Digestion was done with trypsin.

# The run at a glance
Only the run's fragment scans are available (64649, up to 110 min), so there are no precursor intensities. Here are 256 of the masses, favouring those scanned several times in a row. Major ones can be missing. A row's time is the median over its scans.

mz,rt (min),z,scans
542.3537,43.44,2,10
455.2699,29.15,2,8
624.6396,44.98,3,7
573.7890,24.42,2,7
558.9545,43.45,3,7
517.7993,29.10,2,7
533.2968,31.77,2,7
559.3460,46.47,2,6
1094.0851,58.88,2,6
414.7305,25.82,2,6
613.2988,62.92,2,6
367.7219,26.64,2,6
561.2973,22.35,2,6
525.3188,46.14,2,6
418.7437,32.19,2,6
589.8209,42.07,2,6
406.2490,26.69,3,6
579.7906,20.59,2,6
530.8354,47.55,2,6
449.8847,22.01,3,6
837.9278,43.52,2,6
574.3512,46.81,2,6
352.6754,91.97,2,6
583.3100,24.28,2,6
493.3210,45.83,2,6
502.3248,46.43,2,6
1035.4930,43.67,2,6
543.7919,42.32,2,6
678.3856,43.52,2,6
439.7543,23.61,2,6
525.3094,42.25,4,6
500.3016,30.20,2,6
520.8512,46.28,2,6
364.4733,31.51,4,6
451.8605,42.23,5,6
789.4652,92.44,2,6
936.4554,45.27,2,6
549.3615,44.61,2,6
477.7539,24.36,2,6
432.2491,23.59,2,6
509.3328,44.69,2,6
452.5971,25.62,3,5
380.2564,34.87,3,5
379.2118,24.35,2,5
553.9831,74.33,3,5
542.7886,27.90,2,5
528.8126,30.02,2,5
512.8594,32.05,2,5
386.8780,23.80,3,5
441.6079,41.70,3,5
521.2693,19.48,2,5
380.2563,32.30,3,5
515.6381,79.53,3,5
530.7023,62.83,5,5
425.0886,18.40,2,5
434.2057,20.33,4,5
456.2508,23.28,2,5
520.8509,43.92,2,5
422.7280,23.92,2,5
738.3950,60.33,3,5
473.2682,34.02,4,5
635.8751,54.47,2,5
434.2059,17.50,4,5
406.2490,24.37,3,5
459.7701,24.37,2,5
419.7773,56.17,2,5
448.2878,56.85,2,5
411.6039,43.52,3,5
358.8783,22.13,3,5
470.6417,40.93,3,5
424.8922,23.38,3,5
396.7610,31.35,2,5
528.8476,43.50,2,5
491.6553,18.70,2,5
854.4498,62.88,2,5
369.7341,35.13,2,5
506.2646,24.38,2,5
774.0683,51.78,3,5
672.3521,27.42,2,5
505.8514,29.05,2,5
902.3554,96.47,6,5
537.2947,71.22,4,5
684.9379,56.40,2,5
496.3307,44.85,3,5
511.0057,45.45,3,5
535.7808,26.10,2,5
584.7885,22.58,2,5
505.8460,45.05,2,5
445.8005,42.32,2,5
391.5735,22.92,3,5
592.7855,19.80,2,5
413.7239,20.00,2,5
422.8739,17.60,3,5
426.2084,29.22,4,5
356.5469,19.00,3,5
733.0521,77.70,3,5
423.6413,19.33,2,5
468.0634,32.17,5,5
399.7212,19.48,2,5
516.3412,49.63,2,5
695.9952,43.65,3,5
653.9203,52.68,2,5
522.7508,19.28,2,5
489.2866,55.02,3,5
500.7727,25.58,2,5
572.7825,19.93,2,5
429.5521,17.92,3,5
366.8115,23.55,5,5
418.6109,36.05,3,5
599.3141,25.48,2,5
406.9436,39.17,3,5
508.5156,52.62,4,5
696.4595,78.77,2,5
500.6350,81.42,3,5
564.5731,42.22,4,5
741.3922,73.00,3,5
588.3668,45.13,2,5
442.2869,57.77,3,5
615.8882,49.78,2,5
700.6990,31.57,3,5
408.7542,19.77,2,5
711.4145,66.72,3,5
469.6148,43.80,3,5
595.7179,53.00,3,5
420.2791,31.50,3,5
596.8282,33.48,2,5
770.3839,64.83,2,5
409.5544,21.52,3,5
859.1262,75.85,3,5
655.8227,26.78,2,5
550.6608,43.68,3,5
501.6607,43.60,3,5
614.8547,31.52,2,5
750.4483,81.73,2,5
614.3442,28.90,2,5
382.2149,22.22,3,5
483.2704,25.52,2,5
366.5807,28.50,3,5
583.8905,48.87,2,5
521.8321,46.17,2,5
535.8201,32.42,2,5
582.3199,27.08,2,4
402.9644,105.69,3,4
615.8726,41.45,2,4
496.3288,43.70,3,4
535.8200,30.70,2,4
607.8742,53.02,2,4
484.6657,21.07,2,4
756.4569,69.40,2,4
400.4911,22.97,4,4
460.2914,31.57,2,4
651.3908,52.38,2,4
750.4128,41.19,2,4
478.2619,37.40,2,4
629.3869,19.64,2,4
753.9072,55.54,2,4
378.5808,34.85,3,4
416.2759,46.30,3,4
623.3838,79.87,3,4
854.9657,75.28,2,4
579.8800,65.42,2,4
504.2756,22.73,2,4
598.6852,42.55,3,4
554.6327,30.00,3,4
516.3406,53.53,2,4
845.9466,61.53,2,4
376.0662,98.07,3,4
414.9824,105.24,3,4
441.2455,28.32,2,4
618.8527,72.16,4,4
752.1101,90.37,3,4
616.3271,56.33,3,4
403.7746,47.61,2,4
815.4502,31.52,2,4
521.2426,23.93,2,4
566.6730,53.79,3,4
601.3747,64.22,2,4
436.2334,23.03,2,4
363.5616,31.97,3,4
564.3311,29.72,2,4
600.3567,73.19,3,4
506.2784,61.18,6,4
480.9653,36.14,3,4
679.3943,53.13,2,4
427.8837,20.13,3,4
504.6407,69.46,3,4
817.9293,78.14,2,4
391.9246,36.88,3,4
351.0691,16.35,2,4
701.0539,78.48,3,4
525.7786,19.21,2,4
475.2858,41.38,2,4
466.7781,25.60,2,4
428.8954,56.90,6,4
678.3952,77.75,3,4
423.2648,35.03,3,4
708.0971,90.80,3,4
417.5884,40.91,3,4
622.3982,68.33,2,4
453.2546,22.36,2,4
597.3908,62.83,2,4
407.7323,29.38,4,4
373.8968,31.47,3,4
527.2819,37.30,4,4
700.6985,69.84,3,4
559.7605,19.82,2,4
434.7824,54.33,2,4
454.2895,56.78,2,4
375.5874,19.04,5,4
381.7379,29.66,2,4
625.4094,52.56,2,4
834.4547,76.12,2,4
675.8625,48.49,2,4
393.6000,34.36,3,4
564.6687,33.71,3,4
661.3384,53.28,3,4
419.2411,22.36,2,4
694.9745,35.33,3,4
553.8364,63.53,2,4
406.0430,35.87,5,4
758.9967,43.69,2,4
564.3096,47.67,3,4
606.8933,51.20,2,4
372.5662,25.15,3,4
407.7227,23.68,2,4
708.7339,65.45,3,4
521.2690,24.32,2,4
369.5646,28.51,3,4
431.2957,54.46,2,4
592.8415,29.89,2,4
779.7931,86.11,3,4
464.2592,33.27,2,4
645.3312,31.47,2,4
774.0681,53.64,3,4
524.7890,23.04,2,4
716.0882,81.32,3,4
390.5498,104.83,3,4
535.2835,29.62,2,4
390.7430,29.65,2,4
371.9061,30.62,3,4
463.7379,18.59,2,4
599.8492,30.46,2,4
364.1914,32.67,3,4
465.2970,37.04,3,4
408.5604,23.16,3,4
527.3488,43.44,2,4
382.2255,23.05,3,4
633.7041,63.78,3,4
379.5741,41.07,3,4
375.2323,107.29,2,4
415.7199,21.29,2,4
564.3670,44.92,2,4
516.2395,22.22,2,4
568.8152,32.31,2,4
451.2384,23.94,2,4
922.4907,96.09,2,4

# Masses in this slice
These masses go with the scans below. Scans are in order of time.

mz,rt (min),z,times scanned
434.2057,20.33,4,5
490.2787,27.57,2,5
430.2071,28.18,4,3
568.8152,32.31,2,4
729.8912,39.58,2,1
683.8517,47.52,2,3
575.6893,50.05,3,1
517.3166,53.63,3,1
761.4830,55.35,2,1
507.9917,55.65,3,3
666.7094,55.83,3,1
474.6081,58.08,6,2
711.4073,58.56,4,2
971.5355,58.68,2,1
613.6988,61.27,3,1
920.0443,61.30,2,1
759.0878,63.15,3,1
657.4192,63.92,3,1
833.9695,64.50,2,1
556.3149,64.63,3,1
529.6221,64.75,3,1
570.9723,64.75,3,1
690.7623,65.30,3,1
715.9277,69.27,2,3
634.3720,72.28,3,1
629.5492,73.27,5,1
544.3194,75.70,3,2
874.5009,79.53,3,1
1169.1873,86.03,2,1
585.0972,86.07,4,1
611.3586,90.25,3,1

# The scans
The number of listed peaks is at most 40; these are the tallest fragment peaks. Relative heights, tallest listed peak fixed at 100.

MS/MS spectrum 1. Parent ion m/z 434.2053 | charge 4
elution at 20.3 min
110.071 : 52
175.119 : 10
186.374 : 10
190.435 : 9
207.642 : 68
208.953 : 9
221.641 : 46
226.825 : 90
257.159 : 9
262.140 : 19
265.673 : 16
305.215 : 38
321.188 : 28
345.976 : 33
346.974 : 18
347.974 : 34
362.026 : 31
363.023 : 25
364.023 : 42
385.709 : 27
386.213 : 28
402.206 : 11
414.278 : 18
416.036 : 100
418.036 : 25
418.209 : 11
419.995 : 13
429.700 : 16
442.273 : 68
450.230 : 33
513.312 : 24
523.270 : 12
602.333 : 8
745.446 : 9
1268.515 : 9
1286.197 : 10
Peptide: [+304.2071]-HAQEEM[+15.9949]THM[+15.9949]QR
Assignment confidence: 99%
Competing matches: n/a
Marked peaks:
175.12	y1
442.27	b1
221.64	b1++
513.31	b2
257.16	b2++
321.19	b3++
385.71	b4++
450.23	b5++
386.21	y3-CH4SO
523.27	y4-CH4SO
414.28	a1
418.21	parent-CH4SO++++
429.70	parent-H2O++++
110.07	imm. H
305.22	tag ion

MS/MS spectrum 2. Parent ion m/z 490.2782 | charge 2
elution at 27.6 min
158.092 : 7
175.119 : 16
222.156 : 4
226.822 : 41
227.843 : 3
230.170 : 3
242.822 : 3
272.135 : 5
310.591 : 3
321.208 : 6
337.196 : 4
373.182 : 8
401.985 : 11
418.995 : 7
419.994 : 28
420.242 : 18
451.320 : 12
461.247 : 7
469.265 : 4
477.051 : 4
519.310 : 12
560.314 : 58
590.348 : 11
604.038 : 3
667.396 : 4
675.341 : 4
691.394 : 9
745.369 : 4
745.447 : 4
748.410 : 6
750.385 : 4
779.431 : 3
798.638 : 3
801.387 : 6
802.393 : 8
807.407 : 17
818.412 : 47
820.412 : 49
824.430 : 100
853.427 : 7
Peptide: [+304.2071]-DVATGGR
Assignment confidence: 99%
Competing matches: n/a
Marked peaks:
175.12	y1
461.25	y5
560.31	y6
420.24	b1
519.31	b2
590.35	b3
691.39	b4
748.41	b5
158.09	y1-NH3
272.14	y3-NH3
373.18	y4-NH3

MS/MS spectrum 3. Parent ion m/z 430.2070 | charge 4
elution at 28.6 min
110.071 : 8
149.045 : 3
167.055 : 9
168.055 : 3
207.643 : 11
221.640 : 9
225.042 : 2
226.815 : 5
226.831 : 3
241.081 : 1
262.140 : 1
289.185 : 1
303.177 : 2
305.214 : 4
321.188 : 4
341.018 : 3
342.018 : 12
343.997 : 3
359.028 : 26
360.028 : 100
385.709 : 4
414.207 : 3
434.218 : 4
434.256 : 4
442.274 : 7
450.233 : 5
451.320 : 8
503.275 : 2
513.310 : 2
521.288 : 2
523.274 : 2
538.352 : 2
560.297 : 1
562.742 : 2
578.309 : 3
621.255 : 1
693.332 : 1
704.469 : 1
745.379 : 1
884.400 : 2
Against scan 1, the neutral mass is about 15.99 Da lighter. Shared peaks include scan 1's b1, b1++, b2, b3++, b4++ and b5++.
Peptide: [+304.2071]-HAQEEM[+15.9949]THMQR
Assignment confidence: 95%
Competing matches: [+304.2071]-HAQEEMTHM[+15.9949]QR (prob. 5%)
The peaks do not settle the modification site.
Marked peaks under the best match:
303.18	y2
434.22	y3
442.27	b1
221.64	b1++
513.31	b2
321.19	b3++
385.71	b4++
450.23	b5++
884.40	y7-CH4SO
414.21	parent-CH4SO++++
110.07	imm. H
305.21	tag ion

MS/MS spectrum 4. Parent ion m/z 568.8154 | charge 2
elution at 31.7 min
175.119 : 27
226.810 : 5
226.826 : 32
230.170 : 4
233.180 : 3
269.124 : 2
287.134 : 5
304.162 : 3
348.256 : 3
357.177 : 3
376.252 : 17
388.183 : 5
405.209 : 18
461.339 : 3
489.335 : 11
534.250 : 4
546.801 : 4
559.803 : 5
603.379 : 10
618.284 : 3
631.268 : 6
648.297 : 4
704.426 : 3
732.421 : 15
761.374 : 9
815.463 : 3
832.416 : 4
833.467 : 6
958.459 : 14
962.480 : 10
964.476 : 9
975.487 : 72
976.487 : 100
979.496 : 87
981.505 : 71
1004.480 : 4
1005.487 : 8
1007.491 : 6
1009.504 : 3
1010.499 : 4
Peptide: [+304.2071]-AINETER
Assignment confidence: 99%
Competing matches: n/a
Marked peaks:
175.12	y1
304.16	y2
405.21	y3
534.25	y4
648.30	y5
761.37	y6
376.25	b1
489.34	b2
603.38	b3
732.42	b4
833.47	b5
287.13	y2-NH3
388.18	y3-NH3
631.27	y5-NH3
815.46	b5-H2O
348.26	a1
461.34	a2
704.43	a4
559.80	parent-H2O++
357.18	int. INE

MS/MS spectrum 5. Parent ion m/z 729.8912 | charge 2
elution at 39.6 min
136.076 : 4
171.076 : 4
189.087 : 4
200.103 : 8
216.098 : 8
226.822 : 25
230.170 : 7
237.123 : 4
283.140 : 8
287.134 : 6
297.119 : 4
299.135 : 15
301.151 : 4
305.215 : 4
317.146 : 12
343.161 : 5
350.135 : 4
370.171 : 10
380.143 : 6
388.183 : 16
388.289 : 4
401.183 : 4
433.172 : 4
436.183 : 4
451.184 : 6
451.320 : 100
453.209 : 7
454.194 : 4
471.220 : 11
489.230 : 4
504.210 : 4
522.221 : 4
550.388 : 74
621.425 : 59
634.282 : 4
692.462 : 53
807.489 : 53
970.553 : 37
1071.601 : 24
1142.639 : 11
Peptide: TSQATYDAAVK[+304.2071]
Assignment confidence: 99%
Competing matches: n/a
Marked peaks:
451.32	y1
550.39	y2
621.43	y3
692.46	y4
807.49	y5
970.55	y6
1071.60	y7
1142.64	y8
189.09	b2
317.15	b3
388.18	b4
489.23	b5
171.08	b2-H2O
299.14	b3-H2O
370.17	b4-H2O
471.22	b5-H2O
634.28	b6-H2O
200.10	int. QA
216.10	int. SQ
283.14	int. QAT-H2O
287.13	int. SQA
301.15	int. QAT
350.14	int. YDA
380.14	int. TYD
451.18	int. ATYD
136.08	imm. Y
305.22	tag ion

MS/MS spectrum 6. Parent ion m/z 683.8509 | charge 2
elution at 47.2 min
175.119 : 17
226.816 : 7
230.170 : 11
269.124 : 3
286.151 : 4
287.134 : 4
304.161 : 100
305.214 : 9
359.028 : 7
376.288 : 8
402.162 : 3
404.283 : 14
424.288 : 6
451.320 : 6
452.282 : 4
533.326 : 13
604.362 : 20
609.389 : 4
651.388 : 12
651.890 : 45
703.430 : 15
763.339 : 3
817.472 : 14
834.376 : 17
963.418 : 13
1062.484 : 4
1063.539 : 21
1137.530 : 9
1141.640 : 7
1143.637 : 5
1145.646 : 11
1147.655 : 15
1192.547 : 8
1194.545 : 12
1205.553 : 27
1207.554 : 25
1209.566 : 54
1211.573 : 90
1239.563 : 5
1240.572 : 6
Peptide: [+304.2071]-VEAVNMDER
Assignment confidence: 99%
Competing matches: n/a
Marked peaks:
175.12	y1
304.16	y2
763.34	y6
834.38	y7
963.42	y8
404.28	b1
533.33	b2
604.36	b3
703.43	b4
817.47	b5
1063.54	b7
286.15	y2-H2O
287.13	y2-NH3
402.16	y3-NH3
376.29	a1
305.21	tag ion

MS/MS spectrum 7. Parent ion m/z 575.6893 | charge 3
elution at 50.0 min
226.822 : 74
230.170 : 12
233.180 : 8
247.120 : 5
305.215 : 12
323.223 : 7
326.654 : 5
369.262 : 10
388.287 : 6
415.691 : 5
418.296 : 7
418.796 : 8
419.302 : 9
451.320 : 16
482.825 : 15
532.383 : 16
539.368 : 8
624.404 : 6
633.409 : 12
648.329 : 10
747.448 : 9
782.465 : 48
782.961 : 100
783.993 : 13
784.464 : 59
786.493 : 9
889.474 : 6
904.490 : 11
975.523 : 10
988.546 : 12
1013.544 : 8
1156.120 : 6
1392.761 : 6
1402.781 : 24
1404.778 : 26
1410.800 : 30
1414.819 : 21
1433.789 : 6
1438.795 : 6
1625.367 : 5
Peptide: [+304.2071]-K[+304.2071]VQLTSVGER
Assignment confidence: 90%
Competing matches: n/a
Marked peaks:
648.33	y6
889.47	y8
988.55	y9
369.26	b1++
418.80	b2++
482.83	b3++
539.37	b4++
633.41	b6++
624.40	b6-H2O++
305.22	tag ion

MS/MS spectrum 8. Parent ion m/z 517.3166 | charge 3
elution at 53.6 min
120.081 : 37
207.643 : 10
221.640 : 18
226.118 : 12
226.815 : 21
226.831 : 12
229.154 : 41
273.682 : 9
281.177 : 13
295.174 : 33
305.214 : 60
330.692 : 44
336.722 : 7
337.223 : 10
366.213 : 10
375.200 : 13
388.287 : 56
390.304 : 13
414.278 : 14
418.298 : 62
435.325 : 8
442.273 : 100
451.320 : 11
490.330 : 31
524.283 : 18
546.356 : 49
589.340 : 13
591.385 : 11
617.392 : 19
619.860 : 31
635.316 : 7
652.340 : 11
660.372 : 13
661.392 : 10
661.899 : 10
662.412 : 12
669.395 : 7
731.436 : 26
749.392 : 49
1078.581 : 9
Peptide: [+304.2071]-HFAATGK[+304.2071]PL
Assignment confidence: 95%
Competing matches: n/a
Marked peaks:
229.15	y2
442.27	b1
221.64	b1++
589.34	b2
295.17	b2++
660.37	b3
330.69	b3++
366.21	b4++
661.39	b7++
414.28	a1
662.41	int. ATGK[+304.2071]
120.08	imm. F
305.21	tag ion
661.90	b7++ M+1

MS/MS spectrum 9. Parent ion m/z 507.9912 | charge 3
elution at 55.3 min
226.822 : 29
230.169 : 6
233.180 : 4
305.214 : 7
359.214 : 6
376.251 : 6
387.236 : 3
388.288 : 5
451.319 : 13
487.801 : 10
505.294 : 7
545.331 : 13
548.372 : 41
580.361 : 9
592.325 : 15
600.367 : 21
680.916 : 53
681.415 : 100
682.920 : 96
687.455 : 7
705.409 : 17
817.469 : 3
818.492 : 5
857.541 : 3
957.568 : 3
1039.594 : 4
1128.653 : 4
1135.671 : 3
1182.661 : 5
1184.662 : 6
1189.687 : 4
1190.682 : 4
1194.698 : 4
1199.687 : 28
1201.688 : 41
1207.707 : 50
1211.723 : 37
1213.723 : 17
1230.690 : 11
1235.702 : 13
Peptide: [+304.2071]-AESLLRPK[+304.2071]
Assignment confidence: 99%
Competing matches: n/a
Marked peaks:
451.32	y1
548.37	y2
376.25	b1
505.29	b2
592.33	b3
705.41	b4
818.49	b5
487.80	b6++
957.57	b6-NH3
305.21	tag ion

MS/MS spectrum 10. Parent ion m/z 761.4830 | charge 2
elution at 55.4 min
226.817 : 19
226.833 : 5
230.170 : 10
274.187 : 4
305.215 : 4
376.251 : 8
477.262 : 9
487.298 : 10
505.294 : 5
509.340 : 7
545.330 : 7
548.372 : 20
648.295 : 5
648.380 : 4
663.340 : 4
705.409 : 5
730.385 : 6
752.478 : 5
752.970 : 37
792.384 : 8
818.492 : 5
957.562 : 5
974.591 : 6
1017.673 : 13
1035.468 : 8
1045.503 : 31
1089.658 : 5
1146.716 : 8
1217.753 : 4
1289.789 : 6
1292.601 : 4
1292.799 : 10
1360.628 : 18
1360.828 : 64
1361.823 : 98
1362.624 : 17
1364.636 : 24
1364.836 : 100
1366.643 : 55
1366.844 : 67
Same neutral mass as scan 9, in a different charge state and at about the same time. Recurring here: that scan's b1, b2, b4, b5 and y2.
Peptide: [+304.2071]-AESLLRPK[+304.2071]
Assignment confidence: 99%
Competing matches: n/a
Marked peaks:
548.37	y2
1017.67	y6
509.34	y6++
1146.72	y7
376.25	b1
505.29	b2
705.41	b4
818.49	b5
974.59	b6
957.56	b6-NH3
752.48	parent-H2O++
752.97	parent-NH3++
305.22	tag ion

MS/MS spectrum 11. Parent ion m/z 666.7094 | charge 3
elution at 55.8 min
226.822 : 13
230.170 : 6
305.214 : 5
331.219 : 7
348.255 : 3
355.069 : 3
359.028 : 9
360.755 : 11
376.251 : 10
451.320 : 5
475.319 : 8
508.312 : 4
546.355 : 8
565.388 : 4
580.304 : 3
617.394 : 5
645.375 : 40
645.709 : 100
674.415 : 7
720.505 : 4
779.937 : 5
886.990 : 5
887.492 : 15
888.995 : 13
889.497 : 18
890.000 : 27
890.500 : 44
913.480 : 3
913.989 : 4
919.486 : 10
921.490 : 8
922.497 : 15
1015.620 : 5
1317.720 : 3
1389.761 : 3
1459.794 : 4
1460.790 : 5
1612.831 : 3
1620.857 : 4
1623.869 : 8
Peptide: [+304.2071]-AVAAGMNPM[+15.9949]DLK[+304.2071]R
Assignment confidence: 75%
Competing matches: [+304.2071]-AVAAGM[+15.9949]NPMDLK[+304.2071]R (prob. 15%)
The peaks do not settle the modification site.
Marked peaks under the best match:
720.51	y3
360.76	y3++
376.25	b1
475.32	b2
546.36	b3
617.39	b4
674.42	b5
1015.62	y6-CH4SO
1317.72	y9-CH4SO
1459.79	y11-CH4SO
348.26	a1
645.38	parent-CH4SO+++
305.21	tag ion
1460.79	y11-CH4SO M+1

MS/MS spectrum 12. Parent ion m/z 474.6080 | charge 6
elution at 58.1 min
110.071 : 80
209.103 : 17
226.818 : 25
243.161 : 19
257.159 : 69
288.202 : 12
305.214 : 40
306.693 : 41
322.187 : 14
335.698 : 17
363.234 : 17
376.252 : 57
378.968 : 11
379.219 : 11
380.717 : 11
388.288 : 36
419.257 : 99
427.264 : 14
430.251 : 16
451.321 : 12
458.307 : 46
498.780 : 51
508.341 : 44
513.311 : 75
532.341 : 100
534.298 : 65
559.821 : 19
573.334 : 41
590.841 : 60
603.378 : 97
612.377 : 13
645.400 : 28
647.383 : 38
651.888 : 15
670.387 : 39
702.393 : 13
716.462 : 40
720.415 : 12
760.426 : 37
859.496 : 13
Peptide: [+304.2071]-AHVIAGAGHWVHAEK[+304.2071]PDAVLR
Assignment confidence: 99%
Competing matches: n/a
Marked peaks:
288.20	y2
458.31	y4
573.33	y5
670.39	y6
335.70	y6++
651.89	y9++
720.42	y10++
376.25	b1
513.31	b2
257.16	b2++
612.38	b3
306.69	b3++
363.23	b4++
427.26	b6++
559.82	b9++
702.39	b11++
110.07	imm. H
305.21	tag ion
Probable co-eluting peptide: [+304.2071]-NIAIIAHVDHGK[+304.2071] (4+), giving y1 451.32, y2 508.34, b2 532.34, b3 603.38, y3 645.40, b4 716.46, y4 760.43, y5 859.50

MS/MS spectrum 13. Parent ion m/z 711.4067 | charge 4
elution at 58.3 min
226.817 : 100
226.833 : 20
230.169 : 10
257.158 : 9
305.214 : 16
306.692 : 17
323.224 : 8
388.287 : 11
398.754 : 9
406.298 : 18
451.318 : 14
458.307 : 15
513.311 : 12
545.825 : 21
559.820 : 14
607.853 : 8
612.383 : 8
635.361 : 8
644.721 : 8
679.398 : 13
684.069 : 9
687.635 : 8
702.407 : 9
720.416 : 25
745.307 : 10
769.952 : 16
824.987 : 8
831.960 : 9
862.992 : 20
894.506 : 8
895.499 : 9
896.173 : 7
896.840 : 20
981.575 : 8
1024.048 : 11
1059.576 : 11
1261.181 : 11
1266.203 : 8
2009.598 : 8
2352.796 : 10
Same neutral mass as scan 12, in a different charge state and at about the same time. Shared peaks include that scan's b2, b2++, b3, b3++, b9++, y4 and y10++.
Peptide: [+304.2071]-AHVIAGAGHWVHAEK[+304.2071]PDAVLR
Assignment confidence: 90%
Competing matches: n/a
Marked peaks:
458.31	y4
720.42	y10++
769.95	y11++
862.99	y12++
1024.05	y16++
1059.58	y17++
513.31	b2
257.16	b2++
612.38	b3
306.69	b3++
398.75	b5++
981.58	b8
559.82	b9++
607.85	y8-NH3++
305.21	tag ion

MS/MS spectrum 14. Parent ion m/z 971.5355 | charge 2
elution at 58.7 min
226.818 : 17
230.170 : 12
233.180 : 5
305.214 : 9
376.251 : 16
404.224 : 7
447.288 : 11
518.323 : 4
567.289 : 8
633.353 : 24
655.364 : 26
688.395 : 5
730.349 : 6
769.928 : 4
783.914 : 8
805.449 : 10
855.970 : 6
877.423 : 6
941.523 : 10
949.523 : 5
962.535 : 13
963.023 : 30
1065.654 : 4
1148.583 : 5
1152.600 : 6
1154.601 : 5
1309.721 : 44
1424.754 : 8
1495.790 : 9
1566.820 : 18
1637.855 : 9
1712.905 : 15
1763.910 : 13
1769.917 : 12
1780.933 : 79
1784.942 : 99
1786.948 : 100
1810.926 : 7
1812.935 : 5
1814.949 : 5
Peptide: [+304.2071]-AAADK[+304.2071]FYYATGR
Assignment confidence: 99%
Competing matches: n/a
Marked peaks:
404.22	y4
567.29	y5
730.35	y6
877.42	y7
1309.72	y8
655.36	y8++
1424.75	y9
1495.79	y10
1566.82	y11
783.91	y11++
376.25	b1
447.29	b2
518.32	b3
633.35	b4
1065.65	b5
688.40	b7++
769.93	b8++
805.45	b9++
855.97	b10++
962.54	parent-H2O++
963.02	parent-NH3++
305.21	tag ion

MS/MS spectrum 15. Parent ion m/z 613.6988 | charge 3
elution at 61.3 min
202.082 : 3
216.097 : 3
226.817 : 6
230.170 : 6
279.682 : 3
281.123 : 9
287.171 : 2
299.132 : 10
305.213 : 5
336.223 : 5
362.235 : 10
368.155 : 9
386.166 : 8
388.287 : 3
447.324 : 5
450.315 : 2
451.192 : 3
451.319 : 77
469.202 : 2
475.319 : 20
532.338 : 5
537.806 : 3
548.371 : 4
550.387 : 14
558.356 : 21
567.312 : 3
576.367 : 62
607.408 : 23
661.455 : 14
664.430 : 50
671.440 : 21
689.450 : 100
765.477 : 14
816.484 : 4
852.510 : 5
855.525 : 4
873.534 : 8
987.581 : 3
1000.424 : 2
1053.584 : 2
Peptide: [+304.2071]-GITLPSNSTGGVK[+304.2071]
Assignment confidence: 99%
Competing matches: n/a
Marked peaks:
451.32	y1
550.39	y2
607.41	y3
664.43	y4
765.48	y5
852.51	y6
1053.58	y8
362.24	b1
475.32	b2
576.37	b3
689.45	b4
873.53	b6
987.58	b7
567.31	y9-NH3++
558.36	b3-H2O
671.44	b4-H2O
855.53	b6-H2O
447.32	a2
548.37	a3
661.46	a4
202.08	int. SN
216.10	int. TGG
281.12	int. PSN-H2O
299.13	int. PSN
386.17	int. PSNS
305.21	tag ion

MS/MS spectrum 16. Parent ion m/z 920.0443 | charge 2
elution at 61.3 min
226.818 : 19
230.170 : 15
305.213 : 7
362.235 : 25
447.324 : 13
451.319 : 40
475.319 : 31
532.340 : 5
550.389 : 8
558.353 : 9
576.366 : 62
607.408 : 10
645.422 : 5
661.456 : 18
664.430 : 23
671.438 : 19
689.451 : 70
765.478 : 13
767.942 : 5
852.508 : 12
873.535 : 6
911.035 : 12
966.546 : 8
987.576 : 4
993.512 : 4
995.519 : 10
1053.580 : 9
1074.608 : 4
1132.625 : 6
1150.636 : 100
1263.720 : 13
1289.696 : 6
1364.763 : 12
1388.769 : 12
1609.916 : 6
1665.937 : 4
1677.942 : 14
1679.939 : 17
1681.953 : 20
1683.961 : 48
The same neutral mass as scan 15, at another charge and at about the same time. Shared peaks include scan 15's b7, y1, y2, y3, y4, y5, y6 and y8.
Peptide: [+304.2071]-GITLPSNSTGGVK[+304.2071]
Assignment confidence: 99%
Competing matches: n/a
Marked peaks:
451.32	y1
550.39	y2
607.41	y3
664.43	y4
765.48	y5
852.51	y6
966.55	y7
1053.58	y8
1150.64	y9
1263.72	y10
1364.76	y11
362.24	b1
475.32	b2
576.37	b3
689.45	b4
873.54	b6
987.58	b7
1074.61	b8
1289.70	b11
1388.77	b12
1132.63	y9-H2O
558.35	b3-H2O
671.44	b4-H2O
447.32	a2
661.46	a4
911.04	parent-H2O++
305.21	tag ion

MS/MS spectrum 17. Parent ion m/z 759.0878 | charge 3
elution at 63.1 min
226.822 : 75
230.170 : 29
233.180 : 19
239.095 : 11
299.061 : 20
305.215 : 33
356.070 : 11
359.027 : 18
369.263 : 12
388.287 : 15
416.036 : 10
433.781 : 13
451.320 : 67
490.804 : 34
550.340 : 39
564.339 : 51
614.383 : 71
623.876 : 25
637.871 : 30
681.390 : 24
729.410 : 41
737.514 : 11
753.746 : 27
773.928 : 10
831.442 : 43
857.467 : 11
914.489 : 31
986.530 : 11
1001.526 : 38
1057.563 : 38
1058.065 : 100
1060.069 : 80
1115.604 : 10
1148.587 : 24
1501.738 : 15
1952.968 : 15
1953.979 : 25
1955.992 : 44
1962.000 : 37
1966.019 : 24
Peptide: [+304.2071]-K[+304.2071]ENFFSGQDYK[+304.2071]
Assignment confidence: 99%
Competing matches: n/a
Marked peaks:
451.32	y1
614.38	y2
729.41	y3
857.47	y4
914.49	y5
1001.53	y6
1148.59	y7
737.51	b1
369.26	b1++
433.78	b2++
490.80	b3++
564.34	b4++
637.87	b5++
681.39	b6++
773.93	b8++
831.44	b9++
305.22	tag ion

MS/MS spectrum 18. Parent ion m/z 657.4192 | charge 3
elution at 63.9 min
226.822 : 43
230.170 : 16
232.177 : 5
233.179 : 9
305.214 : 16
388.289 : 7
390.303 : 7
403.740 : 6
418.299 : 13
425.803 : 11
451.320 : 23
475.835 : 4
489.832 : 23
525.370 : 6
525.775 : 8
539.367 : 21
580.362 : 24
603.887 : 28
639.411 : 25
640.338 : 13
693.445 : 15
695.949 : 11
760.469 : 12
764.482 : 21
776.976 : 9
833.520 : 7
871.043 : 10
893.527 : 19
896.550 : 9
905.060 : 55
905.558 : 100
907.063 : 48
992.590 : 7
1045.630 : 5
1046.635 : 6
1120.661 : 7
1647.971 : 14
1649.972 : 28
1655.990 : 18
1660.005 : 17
Peptide: [+304.2071]-LK[+304.2071]QVEALEK[+304.2071]
Assignment confidence: 99%
Competing matches: n/a
Marked peaks:
451.32	y1
580.36	y2
693.45	y3
764.48	y4
893.53	y5
992.59	y6
1120.66	y7
776.98	y8++
418.30	b1
425.80	b2++
489.83	b3++
539.37	b4++
603.89	b5++
639.41	b6++
695.95	b7++
760.47	b8++
390.30	a1
305.21	tag ion

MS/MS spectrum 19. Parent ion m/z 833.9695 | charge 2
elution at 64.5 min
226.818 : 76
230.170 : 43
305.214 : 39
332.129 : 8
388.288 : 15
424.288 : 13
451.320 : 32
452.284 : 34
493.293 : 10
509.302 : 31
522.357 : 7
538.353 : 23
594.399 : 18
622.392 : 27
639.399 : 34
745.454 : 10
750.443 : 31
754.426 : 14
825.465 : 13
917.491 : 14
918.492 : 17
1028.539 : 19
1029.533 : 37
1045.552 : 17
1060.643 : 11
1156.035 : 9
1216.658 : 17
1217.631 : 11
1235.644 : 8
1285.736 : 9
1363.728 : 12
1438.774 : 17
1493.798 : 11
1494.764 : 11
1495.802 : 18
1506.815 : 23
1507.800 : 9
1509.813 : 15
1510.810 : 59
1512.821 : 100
Peptide: [+304.2071]-FGIQYDTSK[+304.2071]
Assignment confidence: 99%
Competing matches: n/a
Marked peaks:
451.32	y1
538.35	y2
639.40	y3
754.43	y4
917.49	y5
1045.55	y6
452.28	b1
509.30	b2
622.39	b3
750.44	b4
1028.54	b6
424.29	a1
594.40	a3
825.47	parent-NH3++
305.21	tag ion

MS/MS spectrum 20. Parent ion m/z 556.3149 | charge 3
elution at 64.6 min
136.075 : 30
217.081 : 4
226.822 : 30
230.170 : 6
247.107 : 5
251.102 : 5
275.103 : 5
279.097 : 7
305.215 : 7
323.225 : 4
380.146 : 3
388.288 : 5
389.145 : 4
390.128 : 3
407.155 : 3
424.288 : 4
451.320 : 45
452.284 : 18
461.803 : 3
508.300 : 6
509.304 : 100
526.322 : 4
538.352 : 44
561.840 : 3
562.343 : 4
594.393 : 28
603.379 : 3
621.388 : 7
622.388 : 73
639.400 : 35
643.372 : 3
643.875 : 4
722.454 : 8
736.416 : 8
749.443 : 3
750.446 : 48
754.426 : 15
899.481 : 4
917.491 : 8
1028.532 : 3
Same neutral mass as scan 19, in a different charge state and at about the same time. The peaks in common include that scan's b3, b4, b6, y1, y2, y3, y4 and y5.
Peptide: [+304.2071]-FGIQYDTSK[+304.2071]
Assignment confidence: 99%
Competing matches: n/a
Marked peaks:
451.32	y1
538.35	y2
639.40	y3
754.43	y4
917.49	y5
452.28	b1
509.30	b2
622.39	b3
750.45	b4
1028.53	b6
621.39	y3-H2O
736.42	y4-H2O
899.48	y5-H2O
424.29	a1
594.39	a3
722.45	a4
217.08	int. DT
251.10	int. YD-CO
279.10	int. YD
380.15	int. YDT
407.16	int. QYD
136.08	imm. Y
305.22	tag ion

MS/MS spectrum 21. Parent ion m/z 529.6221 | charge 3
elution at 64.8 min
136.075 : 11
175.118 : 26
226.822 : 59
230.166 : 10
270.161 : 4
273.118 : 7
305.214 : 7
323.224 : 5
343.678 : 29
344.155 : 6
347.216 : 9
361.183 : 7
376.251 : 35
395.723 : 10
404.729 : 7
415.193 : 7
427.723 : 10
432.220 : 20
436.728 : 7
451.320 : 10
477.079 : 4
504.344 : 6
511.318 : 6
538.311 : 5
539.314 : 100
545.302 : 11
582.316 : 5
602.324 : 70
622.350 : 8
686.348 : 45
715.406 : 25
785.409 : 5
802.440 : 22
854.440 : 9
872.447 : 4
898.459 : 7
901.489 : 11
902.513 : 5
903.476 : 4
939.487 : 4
Peptide: [+304.2071]-AYM[+15.9949]VSLGIAADR
Assignment confidence: 99%
Competing matches: n/a
Marked peaks:
175.12	y1
361.18	y3
432.22	y4
545.30	y5
602.32	y6
715.41	y7
802.44	y8
376.25	b1
539.31	b2
686.35	b3
872.45	b5
273.12	y2-NH3
344.16	y3-NH3
415.19	y4-NH3
622.35	b3-CH4SO
854.44	b5-H2O
511.32	a2
136.08	imm. Y
305.21	tag ion

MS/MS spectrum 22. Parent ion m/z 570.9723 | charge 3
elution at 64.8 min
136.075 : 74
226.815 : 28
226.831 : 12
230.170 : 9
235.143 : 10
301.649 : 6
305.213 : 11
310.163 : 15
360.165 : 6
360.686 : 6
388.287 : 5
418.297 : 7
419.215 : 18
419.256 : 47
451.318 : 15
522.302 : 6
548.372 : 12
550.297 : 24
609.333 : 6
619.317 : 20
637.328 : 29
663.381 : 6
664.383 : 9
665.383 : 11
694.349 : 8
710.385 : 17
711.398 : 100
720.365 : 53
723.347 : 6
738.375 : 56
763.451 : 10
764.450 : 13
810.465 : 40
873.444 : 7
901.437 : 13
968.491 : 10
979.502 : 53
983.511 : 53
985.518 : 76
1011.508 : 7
Peptide: unknown

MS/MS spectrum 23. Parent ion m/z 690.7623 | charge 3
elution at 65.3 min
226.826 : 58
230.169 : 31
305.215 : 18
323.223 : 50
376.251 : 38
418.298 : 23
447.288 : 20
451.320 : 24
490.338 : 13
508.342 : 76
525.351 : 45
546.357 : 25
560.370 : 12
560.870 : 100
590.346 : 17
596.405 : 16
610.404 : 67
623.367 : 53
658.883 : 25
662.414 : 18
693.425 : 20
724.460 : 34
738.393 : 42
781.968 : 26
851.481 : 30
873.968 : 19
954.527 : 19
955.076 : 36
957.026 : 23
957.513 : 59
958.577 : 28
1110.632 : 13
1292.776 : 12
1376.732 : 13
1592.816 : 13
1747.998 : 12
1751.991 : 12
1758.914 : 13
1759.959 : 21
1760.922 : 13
Peptide: [+304.2071]-AK[+304.2071]LQAVLDN[+0.9840]GK[+304.2071]
Assignment confidence: 99%
Competing matches: n/a
Marked peaks:
451.32	y1
508.34	y2
623.37	y3
738.39	y4
851.48	y5
376.25	b1
525.35	b4++
560.87	b5++
610.40	b6++
724.46	b8++
781.97	b9++
305.22	tag ion

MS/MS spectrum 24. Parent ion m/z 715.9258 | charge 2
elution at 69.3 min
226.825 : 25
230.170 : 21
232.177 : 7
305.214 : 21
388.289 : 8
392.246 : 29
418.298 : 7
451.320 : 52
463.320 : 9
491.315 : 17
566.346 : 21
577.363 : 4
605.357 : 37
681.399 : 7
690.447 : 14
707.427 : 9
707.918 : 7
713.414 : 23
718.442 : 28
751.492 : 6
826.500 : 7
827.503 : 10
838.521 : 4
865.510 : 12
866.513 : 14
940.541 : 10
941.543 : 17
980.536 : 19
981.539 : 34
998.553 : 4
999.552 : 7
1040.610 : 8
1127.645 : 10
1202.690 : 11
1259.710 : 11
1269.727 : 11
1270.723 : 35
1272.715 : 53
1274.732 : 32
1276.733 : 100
Peptide: [+304.2071]-SVNIFDK[+304.2071]
Assignment confidence: 99%
Competing matches: n/a
Marked peaks:
451.32	y1
566.35	y2
713.41	y3
826.50	y4
940.54	y5
392.25	b1
491.32	b2
605.36	b3
718.44	b4
865.51	b5
980.54	b6
463.32	a2
577.36	a3
690.45	a4
305.21	tag ion

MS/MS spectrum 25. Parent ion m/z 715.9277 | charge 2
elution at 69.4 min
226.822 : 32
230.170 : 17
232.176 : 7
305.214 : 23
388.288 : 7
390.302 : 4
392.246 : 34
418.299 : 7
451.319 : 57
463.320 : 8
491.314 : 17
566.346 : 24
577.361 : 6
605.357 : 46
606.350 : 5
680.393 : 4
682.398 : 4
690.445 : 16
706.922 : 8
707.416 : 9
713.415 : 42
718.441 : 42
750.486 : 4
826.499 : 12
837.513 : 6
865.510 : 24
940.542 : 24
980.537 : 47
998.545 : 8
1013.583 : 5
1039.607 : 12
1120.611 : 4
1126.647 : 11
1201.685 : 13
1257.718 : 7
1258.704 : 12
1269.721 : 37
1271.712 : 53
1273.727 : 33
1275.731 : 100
Same precursor as scan 24 and at about the same time. Recurring here: that scan's b4, b5, b6, y1, y2, y3, y4 and y5.
Peptide: [+304.2071]-SVNIFDK[+304.2071]
Assignment confidence: 99%
Competing matches: n/a
Marked peaks:
451.32	y1
566.35	y2
713.42	y3
826.50	y4
940.54	y5
1039.61	y6
392.25	b1
491.31	b2
605.36	b3
718.44	b4
865.51	b5
980.54	b6
463.32	a2
577.36	a3
690.45	a4
837.51	a5
706.92	parent-H2O++
707.42	parent-NH3++
305.21	tag ion

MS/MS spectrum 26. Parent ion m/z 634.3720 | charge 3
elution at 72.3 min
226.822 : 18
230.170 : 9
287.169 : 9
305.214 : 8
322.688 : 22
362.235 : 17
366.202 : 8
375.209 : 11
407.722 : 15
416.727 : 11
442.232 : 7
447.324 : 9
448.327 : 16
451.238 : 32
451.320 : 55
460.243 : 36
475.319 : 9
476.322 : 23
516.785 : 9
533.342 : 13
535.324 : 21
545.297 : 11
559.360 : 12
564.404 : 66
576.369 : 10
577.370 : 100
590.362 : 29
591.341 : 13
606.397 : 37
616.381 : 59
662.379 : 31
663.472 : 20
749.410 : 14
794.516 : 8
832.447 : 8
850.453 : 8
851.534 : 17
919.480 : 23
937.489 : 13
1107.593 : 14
Peptide: [+304.2071]-NATASTSLGMVLK[+304.2071]
Assignment confidence: 99%
Competing matches: n/a
Marked peaks:
451.32	y1
564.40	y2
663.47	y3
794.52	y4
851.53	y5
591.34	b3
662.38	b4
749.41	b5
850.45	b6
937.49	b7
1107.59	b9
832.45	b6-H2O
919.48	b7-H2O
305.21	tag ion

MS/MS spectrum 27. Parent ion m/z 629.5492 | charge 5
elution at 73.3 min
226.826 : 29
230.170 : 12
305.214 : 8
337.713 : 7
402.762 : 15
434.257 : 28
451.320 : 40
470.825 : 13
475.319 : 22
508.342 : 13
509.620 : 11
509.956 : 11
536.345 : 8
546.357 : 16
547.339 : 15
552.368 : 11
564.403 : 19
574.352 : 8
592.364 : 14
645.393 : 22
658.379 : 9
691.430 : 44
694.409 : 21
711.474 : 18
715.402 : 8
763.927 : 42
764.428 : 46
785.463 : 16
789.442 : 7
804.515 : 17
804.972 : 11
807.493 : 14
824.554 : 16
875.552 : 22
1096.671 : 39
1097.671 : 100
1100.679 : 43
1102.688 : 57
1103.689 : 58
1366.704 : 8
Peptide: [+304.2071]-GIAQDAGGM[+15.9949]GLMIAFTPHDGK[+304.2071]K[+304.2071]
Assignment confidence: 55%
Competing matches: [+304.2071]-GIAQDAGGMGLM[+15.9949]IAFTPHDGK[+304.2071]K[+304.2071] (prob. 35%)
The peaks do not settle the modification site.
Marked peaks under the best match:
451.32	y1
470.83	y3++
645.39	y6++
804.97	y9++
475.32	b2
546.36	b3
789.44	b5
305.21	tag ion

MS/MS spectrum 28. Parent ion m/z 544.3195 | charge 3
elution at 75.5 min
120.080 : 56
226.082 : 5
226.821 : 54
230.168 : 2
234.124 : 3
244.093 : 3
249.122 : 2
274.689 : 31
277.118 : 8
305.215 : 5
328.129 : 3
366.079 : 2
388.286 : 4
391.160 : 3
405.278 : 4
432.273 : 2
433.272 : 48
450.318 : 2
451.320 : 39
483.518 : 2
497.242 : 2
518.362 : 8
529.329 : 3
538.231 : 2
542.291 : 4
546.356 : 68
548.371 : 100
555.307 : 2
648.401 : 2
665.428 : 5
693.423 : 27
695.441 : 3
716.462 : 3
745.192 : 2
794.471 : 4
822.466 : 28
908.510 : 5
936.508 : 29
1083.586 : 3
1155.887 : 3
Peptide: [+304.2071]-QIFENFPK[+304.2071]
Assignment confidence: 99%
Competing matches: n/a
Marked peaks:
451.32	y1
548.37	y2
274.69	y2++
695.44	y3
433.27	b1
546.36	b2
693.42	b3
822.47	b4
936.51	b5
1083.59	b6
529.33	b2-NH3
405.28	a1
518.36	a2
665.43	a3
794.47	a4
908.51	a5
226.08	int. EN-H2O
244.09	int. EN
249.12	int. FE-CO
277.12	int. FE
391.16	int. FEN
538.23	int. FENF
120.08	imm. F
305.22	tag ion

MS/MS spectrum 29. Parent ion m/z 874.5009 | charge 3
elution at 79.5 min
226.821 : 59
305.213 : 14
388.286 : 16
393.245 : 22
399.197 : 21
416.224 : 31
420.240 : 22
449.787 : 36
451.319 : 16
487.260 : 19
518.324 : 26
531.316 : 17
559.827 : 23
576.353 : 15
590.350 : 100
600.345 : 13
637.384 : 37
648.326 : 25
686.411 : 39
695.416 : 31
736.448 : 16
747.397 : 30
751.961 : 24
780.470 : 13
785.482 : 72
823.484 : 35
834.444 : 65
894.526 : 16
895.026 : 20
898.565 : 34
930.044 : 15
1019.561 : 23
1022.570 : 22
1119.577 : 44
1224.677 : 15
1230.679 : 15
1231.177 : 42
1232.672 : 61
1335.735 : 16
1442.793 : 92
Peptide: [+304.2071]-DNNVK[+304.2071]PILGLDAYIAPGSR
Assignment confidence: 60%
Competing matches: [+304.2071]-DNNVK[+304.2071]PILGLDAYLAPGSR (prob. 35%)
I/L variants: identical fragment masses.
Marked peaks under the best match:
416.22	y4
487.26	y5
600.35	y6
834.44	y8
1119.58	y11
1442.79	y14
420.24	b1
648.33	b3
747.40	b4
590.35	b5++
695.42	b7++
751.96	b8++
780.47	b9++
894.53	b11++
930.04	b12++
399.20	y4-NH3
686.41	b7-H2O++
305.21	tag ion
895.03	b11++ M+1
Probable co-eluting peptide: [+304.2071]-NVPAVIYGAVTPTNVSVGEK[+304.2071] (3+), giving y1 451.32, b2 518.32, y3 637.38, y4 736.45, b5 785.48, y5 823.48, b6 898.57, y10 1335.74

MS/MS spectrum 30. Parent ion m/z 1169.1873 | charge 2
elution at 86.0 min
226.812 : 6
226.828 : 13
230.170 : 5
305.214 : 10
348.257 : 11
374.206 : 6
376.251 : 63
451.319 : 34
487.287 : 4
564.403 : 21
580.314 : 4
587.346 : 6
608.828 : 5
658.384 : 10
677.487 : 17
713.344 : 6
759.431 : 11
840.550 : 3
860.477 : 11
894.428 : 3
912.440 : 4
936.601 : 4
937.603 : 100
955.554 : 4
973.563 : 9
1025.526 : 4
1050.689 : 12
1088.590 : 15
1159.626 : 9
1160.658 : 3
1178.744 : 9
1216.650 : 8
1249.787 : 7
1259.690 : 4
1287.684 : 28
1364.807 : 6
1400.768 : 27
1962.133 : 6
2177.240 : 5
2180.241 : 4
Peptide: [+304.2071]-APNATTIDAGAIPYLLK[+304.2071]
Assignment confidence: 99%
Competing matches: n/a
Marked peaks:
451.32	y1
564.40	y2
677.49	y3
840.55	y4
937.60	y5
1050.69	y6
1178.74	y8
1249.79	y9
1364.81	y10
1962.13	y16
376.25	b1
587.35	b3
658.38	b4
759.43	b5
860.48	b6
973.56	b7
1088.59	b8
1159.63	b9
1216.65	b10
1287.68	b11
1400.77	b12
955.55	b7-H2O
348.26	a1
1259.69	a11
374.21	int. IPY
487.29	int. IPYL
305.21	tag ion

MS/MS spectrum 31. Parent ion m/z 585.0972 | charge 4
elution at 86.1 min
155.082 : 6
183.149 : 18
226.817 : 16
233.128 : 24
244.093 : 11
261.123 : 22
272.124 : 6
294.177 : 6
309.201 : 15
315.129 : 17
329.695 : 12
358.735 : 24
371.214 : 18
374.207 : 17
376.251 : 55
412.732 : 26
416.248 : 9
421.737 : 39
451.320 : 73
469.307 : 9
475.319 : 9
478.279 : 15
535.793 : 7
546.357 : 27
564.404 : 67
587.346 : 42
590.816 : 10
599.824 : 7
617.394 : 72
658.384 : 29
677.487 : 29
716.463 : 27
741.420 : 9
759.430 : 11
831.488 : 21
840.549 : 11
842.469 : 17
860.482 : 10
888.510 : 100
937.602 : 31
The same neutral mass as scan 30, in a different charge state and at about the same time. Recurring here: scan 30's b4, b5, b6, y1, y2, y3, y4 and y5.
Peptide: [+304.2071]-APNATTIDAGAIPYLLK[+304.2071]
Assignment confidence: 99%
Competing matches: n/a
Marked peaks:
451.32	y1
564.40	y2
677.49	y3
840.55	y4
937.60	y5
469.31	y5++
376.25	b1
587.35	b3
658.38	b4
759.43	b5
860.48	b6
831.49	y13-H2O++
741.42	b5-H2O
842.47	b6-H2O
233.13	int. PY-CO
244.09	int. DAG
261.12	int. PY
315.13	int. DAGA
374.21	int. IPY

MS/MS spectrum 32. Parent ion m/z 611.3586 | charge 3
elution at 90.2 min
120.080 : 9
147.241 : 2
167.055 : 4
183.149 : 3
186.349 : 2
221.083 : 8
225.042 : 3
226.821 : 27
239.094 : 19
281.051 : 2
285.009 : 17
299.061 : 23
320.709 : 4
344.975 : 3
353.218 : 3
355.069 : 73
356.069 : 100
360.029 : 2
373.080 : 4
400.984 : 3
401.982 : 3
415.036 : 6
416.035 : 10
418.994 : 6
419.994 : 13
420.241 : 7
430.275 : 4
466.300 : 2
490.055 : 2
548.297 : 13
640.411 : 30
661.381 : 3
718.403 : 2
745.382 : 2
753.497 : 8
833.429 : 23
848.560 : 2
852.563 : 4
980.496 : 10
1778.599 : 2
Peptide: [+304.2071]-N[+0.9840]QLGDFVLPIAAIR
Assignment confidence: 98%
Competing matches: n/a
Marked peaks:
430.28	y4
640.41	y6
320.71	y6++
753.50	y7
852.56	y8
420.24	b1
548.30	b2
661.38	b3
718.40	b4
833.43	b5
980.50	b6
353.22	int. PIAA
466.30	int. PIAAI
120.08	imm. F

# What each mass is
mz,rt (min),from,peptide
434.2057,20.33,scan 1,[+304.2071]-HAQEEM[+15.9949]THM[+15.9949]QR
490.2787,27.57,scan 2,[+304.2071]-DVATGGR
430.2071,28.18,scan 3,[+304.2071]-HAQEEM[+15.9949]THMQR (site uncertain)
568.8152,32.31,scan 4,[+304.2071]-AINETER
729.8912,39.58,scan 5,TSQATYDAAVK[+304.2071]
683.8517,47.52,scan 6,[+304.2071]-VEAVNMDER
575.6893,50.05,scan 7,[+304.2071]-K[+304.2071]VQLTSVGER
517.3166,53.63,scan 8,[+304.2071]-HFAATGK[+304.2071]PL
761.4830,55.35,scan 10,[+304.2071]-AESLLRPK[+304.2071]
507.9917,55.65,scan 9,[+304.2071]-AESLLRPK[+304.2071]
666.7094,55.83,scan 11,[+304.2071]-AVAAGMNPM[+15.9949]DLK[+304.2071]R (site uncertain)
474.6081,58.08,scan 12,[+304.2071]-AHVIAGAGHWVHAEK[+304.2071]PDAVLR
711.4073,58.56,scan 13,[+304.2071]-AHVIAGAGHWVHAEK[+304.2071]PDAVLR
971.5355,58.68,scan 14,[+304.2071]-AAADK[+304.2071]FYYATGR
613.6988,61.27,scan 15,[+304.2071]-GITLPSNSTGGVK[+304.2071]
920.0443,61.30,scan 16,[+304.2071]-GITLPSNSTGGVK[+304.2071]
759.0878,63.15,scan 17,[+304.2071]-K[+304.2071]ENFFSGQDYK[+304.2071]
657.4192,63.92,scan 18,[+304.2071]-LK[+304.2071]QVEALEK[+304.2071]
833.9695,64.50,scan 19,[+304.2071]-FGIQYDTSK[+304.2071]
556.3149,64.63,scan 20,[+304.2071]-FGIQYDTSK[+304.2071]
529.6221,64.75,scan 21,[+304.2071]-AYM[+15.9949]VSLGIAADR
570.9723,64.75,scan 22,unlabelled
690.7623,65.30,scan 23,[+304.2071]-AK[+304.2071]LQAVLDN[+0.9840]GK[+304.2071]
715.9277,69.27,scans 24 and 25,[+304.2071]-SVNIFDK[+304.2071]
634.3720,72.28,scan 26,[+304.2071]-NATASTSLGMVLK[+304.2071]
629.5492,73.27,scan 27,[+304.2071]-GIAQDAGGM[+15.9949]GLMIAFTPHDGK[+304.2071]K[+304.2071] (site uncertain)
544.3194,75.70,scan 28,[+304.2071]-QIFENFPK[+304.2071]
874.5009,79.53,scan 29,[+304.2071]-DNNVK[+304.2071]PILGLDAYIAPGSR (I or L uncertain)
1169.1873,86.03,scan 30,[+304.2071]-APNATTIDAGAIPYLLK[+304.2071]
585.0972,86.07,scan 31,[+304.2071]-APNATTIDAGAIPYLLK[+304.2071]
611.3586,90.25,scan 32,[+304.2071]-N[+0.9840]QLGDFVLPIAAIR